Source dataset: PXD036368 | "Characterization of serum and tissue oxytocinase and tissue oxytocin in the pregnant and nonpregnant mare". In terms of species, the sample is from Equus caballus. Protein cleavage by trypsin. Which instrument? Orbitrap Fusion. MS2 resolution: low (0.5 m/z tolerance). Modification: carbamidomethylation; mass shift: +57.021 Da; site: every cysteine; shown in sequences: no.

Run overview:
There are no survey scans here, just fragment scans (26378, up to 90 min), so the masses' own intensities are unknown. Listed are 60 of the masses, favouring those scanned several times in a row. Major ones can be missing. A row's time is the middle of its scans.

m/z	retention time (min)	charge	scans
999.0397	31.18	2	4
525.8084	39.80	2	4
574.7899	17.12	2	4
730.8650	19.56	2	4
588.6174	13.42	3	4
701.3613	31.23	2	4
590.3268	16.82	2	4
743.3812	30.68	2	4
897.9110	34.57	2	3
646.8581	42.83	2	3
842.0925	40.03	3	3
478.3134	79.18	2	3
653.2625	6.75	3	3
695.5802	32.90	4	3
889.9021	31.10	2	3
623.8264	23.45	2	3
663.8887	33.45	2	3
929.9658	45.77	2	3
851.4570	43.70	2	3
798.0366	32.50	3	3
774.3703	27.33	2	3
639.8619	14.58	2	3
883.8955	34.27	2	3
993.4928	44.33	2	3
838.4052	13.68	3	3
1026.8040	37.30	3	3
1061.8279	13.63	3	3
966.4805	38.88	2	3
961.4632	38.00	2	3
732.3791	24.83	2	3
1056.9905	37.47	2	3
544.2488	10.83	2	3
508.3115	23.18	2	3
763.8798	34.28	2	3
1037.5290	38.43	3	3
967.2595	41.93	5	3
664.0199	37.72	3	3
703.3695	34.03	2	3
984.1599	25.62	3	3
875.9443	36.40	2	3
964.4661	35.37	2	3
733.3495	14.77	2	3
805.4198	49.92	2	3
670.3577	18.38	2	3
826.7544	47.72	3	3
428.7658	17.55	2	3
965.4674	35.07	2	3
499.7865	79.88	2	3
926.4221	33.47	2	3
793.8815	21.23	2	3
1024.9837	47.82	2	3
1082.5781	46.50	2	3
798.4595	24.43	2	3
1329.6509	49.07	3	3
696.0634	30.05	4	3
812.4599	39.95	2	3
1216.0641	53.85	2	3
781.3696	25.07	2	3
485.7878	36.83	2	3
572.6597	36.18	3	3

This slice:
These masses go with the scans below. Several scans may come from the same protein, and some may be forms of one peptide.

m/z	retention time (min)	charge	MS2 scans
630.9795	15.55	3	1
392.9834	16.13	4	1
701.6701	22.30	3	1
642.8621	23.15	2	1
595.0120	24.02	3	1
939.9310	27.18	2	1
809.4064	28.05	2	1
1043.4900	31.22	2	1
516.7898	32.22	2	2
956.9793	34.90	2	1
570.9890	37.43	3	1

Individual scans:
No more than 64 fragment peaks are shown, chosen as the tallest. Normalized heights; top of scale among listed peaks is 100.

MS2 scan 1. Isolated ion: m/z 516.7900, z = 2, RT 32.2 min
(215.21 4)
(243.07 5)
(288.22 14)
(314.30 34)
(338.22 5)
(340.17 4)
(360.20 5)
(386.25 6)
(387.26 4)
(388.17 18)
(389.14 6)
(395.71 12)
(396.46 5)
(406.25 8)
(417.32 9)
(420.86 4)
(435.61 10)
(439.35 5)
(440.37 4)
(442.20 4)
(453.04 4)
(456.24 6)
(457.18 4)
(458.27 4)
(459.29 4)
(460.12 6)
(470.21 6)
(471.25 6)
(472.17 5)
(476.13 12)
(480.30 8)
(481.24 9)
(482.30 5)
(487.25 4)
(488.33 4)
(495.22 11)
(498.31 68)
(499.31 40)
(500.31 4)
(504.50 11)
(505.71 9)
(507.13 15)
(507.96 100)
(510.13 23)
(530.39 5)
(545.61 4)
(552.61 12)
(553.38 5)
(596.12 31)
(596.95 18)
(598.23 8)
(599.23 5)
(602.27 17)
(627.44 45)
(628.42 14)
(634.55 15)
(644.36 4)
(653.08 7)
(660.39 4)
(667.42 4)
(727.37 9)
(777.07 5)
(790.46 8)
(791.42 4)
Rank 1: ELYPLELR
Confidence in the match: 99%
From: Transmembrane protein 97 (A0A9L0RZI0)
Interpreted peaks: {"215.21": "a2", "243.07": "b2", "288.22": "y2", "314.30": "y5++", "388.17": "b3-H2O", "389.14": "b3-H2O isotope", "395.71": "y6++", "406.25": "b3", "417.32": "y3", "507.96": "prec-H2O++", "530.39": "y4", "598.23": "b5-H2O", "627.44": "y5", "628.42": "y5 isotope", "727.37": "b6-H2O", "790.46": "y6", "791.42": "y6 isotope"}

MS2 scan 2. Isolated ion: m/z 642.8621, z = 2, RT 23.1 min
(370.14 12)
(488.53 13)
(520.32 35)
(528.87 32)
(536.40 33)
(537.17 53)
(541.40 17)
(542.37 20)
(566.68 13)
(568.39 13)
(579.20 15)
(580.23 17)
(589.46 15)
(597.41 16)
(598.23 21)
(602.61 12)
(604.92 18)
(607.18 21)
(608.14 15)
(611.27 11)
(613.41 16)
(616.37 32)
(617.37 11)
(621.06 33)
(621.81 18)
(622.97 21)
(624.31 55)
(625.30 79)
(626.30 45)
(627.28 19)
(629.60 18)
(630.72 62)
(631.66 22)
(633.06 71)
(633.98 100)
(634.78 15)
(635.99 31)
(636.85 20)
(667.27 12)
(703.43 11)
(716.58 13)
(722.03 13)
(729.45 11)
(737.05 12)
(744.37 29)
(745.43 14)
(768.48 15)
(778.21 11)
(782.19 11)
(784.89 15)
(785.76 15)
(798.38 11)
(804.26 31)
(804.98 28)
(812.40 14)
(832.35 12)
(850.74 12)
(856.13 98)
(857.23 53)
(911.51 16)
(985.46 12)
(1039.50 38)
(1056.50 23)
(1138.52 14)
Rank 1: VEAQLQELQVK
Confidence in the match: 99%
From: Myosin-9 (MYH9, F6X485)
Interpreted peaks: {"528.87": "y9++", "541.40": "b5", "616.37": "y5", "617.37": "y5 isotope", "633.98": "prec-H2O++", "744.37": "y6", "745.43": "y6 isotope", "798.38": "b7", "911.51": "b8", "985.46": "y8", "1039.50": "b9", "1056.50": "y9", "1138.52": "b10"}

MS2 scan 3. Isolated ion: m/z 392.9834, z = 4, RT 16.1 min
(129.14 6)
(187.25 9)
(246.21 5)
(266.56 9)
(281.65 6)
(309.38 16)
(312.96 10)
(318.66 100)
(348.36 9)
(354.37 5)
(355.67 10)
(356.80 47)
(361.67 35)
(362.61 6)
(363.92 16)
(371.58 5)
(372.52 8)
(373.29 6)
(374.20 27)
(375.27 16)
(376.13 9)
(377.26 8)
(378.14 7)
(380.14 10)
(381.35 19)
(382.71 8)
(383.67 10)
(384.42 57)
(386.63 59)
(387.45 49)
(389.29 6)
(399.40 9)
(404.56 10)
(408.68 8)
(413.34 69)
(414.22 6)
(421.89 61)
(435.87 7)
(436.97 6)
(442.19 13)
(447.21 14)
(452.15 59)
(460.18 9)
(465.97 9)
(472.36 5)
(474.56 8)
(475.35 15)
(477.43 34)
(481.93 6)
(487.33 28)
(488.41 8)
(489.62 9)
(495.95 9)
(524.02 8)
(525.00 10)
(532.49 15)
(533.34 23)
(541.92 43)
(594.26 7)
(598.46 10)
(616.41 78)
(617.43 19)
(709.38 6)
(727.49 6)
Rank 1: KRVEAQLQELQVK
Confidence in the match: 99%
From: Myosin-9 (MYH9, F6X485)
Interpreted peaks: {"129.14": "y1-H2O", "246.21": "y2", "318.66": "b8+++", "356.80": "b6++", "361.67": "b9+++", "374.20": "y3", "384.42": "b3", "413.34": "b7++", "442.19": "b11+++", "477.43": "b8++", "487.33": "y4", "488.41": "y4 isotope", "541.92": "b9++", "598.46": "b10++ or y5-H2O", "616.41": "y5", "617.43": "y5 isotope"}

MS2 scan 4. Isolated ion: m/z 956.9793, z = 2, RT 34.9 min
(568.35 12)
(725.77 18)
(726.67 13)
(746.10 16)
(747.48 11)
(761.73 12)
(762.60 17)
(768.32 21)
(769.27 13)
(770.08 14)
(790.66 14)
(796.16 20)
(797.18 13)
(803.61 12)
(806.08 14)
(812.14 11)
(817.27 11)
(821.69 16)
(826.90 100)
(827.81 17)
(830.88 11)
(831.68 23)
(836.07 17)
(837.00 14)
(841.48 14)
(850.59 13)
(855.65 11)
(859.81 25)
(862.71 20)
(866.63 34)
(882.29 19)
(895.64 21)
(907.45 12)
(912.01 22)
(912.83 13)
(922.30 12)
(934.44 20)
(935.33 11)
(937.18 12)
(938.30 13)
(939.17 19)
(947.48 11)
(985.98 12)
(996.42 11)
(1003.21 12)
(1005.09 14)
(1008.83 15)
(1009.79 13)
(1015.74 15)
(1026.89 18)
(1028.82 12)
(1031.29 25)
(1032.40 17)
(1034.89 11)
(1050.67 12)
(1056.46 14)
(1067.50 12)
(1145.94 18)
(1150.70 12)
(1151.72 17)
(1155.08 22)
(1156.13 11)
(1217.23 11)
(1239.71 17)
Rank 1: not identified

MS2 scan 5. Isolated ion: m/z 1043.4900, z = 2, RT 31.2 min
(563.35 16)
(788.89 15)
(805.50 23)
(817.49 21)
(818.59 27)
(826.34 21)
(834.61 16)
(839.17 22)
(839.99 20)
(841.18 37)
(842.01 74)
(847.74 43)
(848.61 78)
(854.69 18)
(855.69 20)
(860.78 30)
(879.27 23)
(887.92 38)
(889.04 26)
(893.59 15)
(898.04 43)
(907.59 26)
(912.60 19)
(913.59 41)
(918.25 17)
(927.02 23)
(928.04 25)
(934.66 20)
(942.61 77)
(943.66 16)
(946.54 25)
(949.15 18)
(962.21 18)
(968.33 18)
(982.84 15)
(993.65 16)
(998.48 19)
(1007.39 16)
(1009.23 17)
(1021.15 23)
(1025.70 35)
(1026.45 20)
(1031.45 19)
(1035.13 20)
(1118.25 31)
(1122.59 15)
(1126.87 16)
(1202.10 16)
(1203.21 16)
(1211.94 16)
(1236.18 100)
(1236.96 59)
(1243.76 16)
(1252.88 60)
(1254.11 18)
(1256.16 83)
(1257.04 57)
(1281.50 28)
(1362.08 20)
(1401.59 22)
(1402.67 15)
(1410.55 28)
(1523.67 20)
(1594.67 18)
Rank 1: (pyro)-QAQQERDELAEEIANSSGK
Confidence in the match: 99%
From: Myosin-9 (MYH9, F6X485)
Interpreted peaks: {"563.35": "y6", "805.50": "y8", "839.17": "b7", "968.33": "b8", "1118.25": "y11", "1281.50": "b11", "1410.55": "b12", "1523.67": "b13", "1594.67": "b14"}

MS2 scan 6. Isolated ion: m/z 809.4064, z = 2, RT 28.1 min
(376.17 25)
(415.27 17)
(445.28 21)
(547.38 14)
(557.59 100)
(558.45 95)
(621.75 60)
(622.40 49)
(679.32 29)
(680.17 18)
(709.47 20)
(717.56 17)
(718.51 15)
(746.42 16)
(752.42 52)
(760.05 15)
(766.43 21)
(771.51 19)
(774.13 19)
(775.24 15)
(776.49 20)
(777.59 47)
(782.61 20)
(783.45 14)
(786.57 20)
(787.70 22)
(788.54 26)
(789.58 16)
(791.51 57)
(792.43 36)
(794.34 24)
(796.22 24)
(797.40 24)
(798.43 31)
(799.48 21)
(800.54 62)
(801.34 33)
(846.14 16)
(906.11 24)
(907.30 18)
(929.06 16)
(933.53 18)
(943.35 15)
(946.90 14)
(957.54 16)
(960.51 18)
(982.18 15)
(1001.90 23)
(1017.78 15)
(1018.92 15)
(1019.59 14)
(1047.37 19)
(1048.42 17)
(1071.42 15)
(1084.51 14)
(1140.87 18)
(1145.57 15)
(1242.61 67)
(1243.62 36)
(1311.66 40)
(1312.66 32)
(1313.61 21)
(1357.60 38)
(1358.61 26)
Rank 1: LM(ox)DPPSDEAVSLSIK
Confidence in the match: 99%
From: ATP-dependent DNA/RNA helicase DHX36 (DHX36, F6Q4S1)
Interpreted peaks: {"376.17": "b3", "445.28": "a4", "547.38": "y5", "621.75": "y12++", "679.32": "y13++", "717.56": "y7", "800.54": "prec-H2O++", "1071.42": "b10", "1145.57": "y11", "1242.61": "y12", "1243.62": "y12 isotope", "1357.60": "y13"}

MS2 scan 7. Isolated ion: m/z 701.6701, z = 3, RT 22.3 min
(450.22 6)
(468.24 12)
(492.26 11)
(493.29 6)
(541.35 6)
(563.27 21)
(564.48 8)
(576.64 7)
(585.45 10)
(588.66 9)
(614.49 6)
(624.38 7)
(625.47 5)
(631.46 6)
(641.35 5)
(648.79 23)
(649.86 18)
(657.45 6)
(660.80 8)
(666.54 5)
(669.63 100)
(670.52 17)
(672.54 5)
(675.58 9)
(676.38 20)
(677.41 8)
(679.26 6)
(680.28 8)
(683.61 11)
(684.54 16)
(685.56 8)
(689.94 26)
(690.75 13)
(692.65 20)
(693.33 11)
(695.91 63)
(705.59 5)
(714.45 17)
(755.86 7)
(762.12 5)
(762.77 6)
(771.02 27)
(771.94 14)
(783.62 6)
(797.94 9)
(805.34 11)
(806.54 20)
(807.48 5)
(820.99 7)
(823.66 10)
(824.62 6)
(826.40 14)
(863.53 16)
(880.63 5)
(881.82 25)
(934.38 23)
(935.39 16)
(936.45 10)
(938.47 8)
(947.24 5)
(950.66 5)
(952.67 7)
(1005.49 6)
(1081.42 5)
Rank 1: QAQQERDELAEEIANSSGK
Confidence in the match: 99%
From: Myosin-9 (MYH9, F6X485)
Interpreted peaks: {"492.26": "y5", "563.27": "y6", "585.45": "b10++", "624.38": "y12++", "676.38": "y7", "677.41": "y7 isotope", "695.91": "prec-H2O+++", "714.45": "b12++", "771.02": "b13++", "805.34": "y8", "806.54": "b14++", "863.53": "b15++", "934.38": "y9", "935.39": "y9 isotope", "952.67": "y17++", "1005.49": "y10"}

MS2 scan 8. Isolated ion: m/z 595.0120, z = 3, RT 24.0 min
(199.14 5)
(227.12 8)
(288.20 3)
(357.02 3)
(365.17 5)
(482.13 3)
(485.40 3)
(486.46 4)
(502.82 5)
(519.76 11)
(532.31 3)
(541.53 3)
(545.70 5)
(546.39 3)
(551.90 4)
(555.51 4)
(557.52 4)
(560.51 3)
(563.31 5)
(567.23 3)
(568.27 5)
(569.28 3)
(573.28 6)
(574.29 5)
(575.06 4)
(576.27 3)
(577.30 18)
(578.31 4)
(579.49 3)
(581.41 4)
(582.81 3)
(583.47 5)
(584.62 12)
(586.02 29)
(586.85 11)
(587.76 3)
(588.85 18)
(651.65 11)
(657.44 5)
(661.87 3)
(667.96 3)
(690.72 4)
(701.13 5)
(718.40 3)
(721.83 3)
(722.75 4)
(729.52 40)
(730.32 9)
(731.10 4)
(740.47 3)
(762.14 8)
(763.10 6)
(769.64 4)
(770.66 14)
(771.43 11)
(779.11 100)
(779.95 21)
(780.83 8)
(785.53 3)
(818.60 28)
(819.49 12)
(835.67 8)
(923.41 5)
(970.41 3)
Rank 1: LLVGVDEKLSPEDIKK
Confidence in the match: 99%
From: ATP-citrate synthase (ACLY, A0A3Q2HPV4)
Interpreted peaks: {"199.14": "a2", "227.12": "b2", "651.65": "y11++", "729.52": "y6 or y13++", "779.11": "y14++", "835.67": "y15++"}

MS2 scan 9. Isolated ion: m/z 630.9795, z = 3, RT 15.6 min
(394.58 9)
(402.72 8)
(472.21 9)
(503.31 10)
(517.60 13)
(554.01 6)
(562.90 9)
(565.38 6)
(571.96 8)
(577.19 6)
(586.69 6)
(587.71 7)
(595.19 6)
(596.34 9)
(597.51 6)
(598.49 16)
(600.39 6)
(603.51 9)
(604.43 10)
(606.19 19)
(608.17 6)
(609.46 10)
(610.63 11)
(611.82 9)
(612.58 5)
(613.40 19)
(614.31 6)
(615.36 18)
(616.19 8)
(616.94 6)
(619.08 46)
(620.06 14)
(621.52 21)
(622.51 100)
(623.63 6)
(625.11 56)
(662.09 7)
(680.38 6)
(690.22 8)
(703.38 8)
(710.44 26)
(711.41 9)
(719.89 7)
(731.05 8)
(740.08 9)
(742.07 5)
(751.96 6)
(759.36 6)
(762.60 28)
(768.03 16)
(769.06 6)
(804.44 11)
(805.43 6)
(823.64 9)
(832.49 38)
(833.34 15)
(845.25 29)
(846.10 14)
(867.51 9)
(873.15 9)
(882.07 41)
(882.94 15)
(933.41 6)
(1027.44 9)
Rank 1: KVEDGVGCLETAEEAKR
Confidence in the match: 99%
From: Myosin-9 (MYH9, F6X485)
Interpreted peaks: {"472.21": "b4", "503.31": "y4", "615.36": "y5-NH3", "616.19": "y5-NH3 isotope", "621.52": "b12-H2O++", "625.11": "prec-H2O+++", "703.38": "y6", "710.44": "y13++", "768.03": "y14++", "804.44": "y7", "805.43": "y7 isotope", "832.49": "y15++", "845.25": "b8", "846.10": "b8 isotope", "882.07": "y16++", "933.41": "y8"}

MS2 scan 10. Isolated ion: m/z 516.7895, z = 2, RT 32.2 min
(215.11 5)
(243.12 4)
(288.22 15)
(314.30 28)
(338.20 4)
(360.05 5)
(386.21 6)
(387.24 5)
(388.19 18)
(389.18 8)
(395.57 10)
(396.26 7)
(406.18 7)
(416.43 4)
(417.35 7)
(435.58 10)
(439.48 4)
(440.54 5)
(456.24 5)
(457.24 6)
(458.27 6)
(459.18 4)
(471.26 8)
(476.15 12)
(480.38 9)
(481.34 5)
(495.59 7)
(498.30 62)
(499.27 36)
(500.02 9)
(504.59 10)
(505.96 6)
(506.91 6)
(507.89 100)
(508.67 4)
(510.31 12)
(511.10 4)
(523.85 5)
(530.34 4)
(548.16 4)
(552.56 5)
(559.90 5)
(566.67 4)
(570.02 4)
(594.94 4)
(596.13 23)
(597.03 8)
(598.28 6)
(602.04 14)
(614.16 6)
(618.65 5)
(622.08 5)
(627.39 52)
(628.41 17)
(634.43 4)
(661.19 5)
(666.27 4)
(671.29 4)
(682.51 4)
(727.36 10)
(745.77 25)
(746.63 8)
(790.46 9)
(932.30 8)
The same precursor as scan 1 and at about the same time. Shared peaks include scan 1's b2, b3, y2, y3, y4, y5, y5++ and y6.
Rank 1: ELYPLELR
Confidence in the match: 98%
From: Transmembrane protein 97 (A0A9L0RZI0)
Interpreted peaks: {"215.11": "a2", "243.12": "b2", "288.22": "y2", "314.30": "y5++", "388.19": "b3-H2O", "406.18": "b3", "417.35": "y3", "507.89": "prec-H2O++", "530.34": "y4", "598.28": "b5-H2O", "627.39": "y5", "628.41": "y5 isotope", "727.36": "b6-H2O", "790.46": "y6"}

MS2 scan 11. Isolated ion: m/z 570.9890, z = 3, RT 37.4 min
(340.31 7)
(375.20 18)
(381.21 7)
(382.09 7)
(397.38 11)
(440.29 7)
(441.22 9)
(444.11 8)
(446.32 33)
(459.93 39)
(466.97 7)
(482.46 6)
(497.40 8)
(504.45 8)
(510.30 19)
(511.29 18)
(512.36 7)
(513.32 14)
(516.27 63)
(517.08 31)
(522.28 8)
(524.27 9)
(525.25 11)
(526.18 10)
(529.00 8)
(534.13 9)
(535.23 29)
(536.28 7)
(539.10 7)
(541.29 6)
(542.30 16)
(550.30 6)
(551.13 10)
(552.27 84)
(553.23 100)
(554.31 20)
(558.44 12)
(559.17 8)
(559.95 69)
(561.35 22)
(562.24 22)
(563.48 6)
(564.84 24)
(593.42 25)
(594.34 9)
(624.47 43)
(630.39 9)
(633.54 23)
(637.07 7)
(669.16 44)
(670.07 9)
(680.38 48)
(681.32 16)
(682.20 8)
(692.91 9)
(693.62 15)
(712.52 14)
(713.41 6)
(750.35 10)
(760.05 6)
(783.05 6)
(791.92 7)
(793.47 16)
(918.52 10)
Rank 1: KHPEVDVLISFASLR
Confidence in the match: 99%
From: ATP-citrate synthase (ACLY, A0A3Q2HPV4)
Interpreted peaks: {"375.20": "y3", "397.38": "y7++", "446.32": "y4", "459.93": "b8++", "516.27": "b9++", "559.95": "b10++", "593.42": "y5", "594.34": "y5 isotope", "624.47": "b11-H2O++", "633.54": "b11++", "669.16": "b12++", "680.38": "y6", "681.32": "y6 isotope", "712.52": "b13++", "760.05": "b14-H2O++", "783.05": "y14-H2O++", "791.92": "y14++", "793.47": "y7", "918.52": "b8"}

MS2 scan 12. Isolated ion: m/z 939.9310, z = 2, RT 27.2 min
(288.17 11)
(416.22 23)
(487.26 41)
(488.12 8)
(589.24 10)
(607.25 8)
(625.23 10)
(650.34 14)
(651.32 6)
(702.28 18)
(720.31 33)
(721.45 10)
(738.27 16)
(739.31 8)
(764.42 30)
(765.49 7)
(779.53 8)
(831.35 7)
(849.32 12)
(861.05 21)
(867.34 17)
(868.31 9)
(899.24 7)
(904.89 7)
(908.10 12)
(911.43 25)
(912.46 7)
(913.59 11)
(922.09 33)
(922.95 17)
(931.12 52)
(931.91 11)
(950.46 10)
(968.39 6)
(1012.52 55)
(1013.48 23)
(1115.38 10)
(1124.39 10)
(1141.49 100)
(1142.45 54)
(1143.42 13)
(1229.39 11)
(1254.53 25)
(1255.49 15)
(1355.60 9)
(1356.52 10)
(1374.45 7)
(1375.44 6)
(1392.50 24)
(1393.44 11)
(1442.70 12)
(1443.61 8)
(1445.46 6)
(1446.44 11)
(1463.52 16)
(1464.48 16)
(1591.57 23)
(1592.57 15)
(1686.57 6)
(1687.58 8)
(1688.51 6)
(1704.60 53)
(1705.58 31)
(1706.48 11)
Rank 1: SAYDSTIETM(ox)NYAQIR
Confidence in the match: 99%
From: ATP-citrate synthase (ACLY, A0A3Q2HPV4)
Interpreted peaks: {"288.17": "y2", "416.22": "y3", "487.26": "y4", "488.12": "y4 isotope", "607.25": "b6-H2O", "625.23": "b6", "650.34": "y5", "651.32": "y5 isotope", "720.31": "b7-H2O", "721.45": "b7-H2O isotope", "738.27": "b7", "739.31": "b7 isotope", "764.42": "y6", "765.49": "y6 isotope", "779.53": "y13++", "849.32": "b8-H2O", "861.05": "y14++", "867.34": "b8", "868.31": "b8 isotope", "911.43": "y7", "912.46": "y7 isotope", "931.12": "prec-H2O++", "950.46": "b9-H2O", "968.39": "b9", "1012.52": "y8", "1013.48": "y8 isotope", "1115.38": "b10", "1124.39": "y9-NH3", "1141.49": "y9", "1142.45": "y9 isotope", "1229.39": "b11", "1254.53": "y10", "1255.49": "y10 isotope", "1355.60": "y11", "1374.45": "b12-H2O", "1392.50": "b12", "1393.44": "b12 isotope", "1442.70": "y12", "1443.61": "y12 isotope", "1445.46": "b13-H2O", "1446.44": "b13-NH3", "1463.52": "b13", "1464.48": "b13 isotope", "1591.57": "b14", "1592.57": "b14 isotope", "1686.57": "b15-H2O", "1687.58": "b15-NH3", "1688.51": "b15-NH3 isotope", "1704.60": "b15", "1705.58": "b15 isotope"}

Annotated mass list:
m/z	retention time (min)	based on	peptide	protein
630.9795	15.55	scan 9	KVEDGVGCLETAEEAKR	MYH9
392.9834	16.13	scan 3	KRVEAQLQELQVK	MYH9
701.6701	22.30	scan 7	QAQQERDELAEEIANSSGK	MYH9
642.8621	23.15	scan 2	VEAQLQELQVK	MYH9
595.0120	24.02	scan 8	LLVGVDEKLSPEDIKK	ACLY
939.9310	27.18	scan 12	SAYDSTIETM(ox)NYAQIR	ACLY
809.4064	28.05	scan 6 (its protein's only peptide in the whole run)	LM(ox)DPPSDEAVSLSIK	DHX36 (rests on one peptide)
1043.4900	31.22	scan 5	(pyro)-QAQQERDELAEEIANSSGK	MYH9
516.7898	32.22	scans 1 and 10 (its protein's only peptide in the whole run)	ELYPLELR	Transmembrane protein 97 (A0A9L0RZI0) (rests on one peptide)
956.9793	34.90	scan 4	unknown	-
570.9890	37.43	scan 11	KHPEVDVLISFASLR	ACLY

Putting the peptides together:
- Scans 2, 3, 5, 7 and 9: 4 peptides of Myosin-9 (MYH9, F6X485). These scans cover residues 1269-1281, 1393-1409 and 1719-1737 of its 1981 residues.
- Scans 8, 11 and 12: 3 peptides of ATP-citrate synthase (ACLY, A0A3Q2HPV4). These scans cover residues 152-167 and 562-592 of its 1098 residues.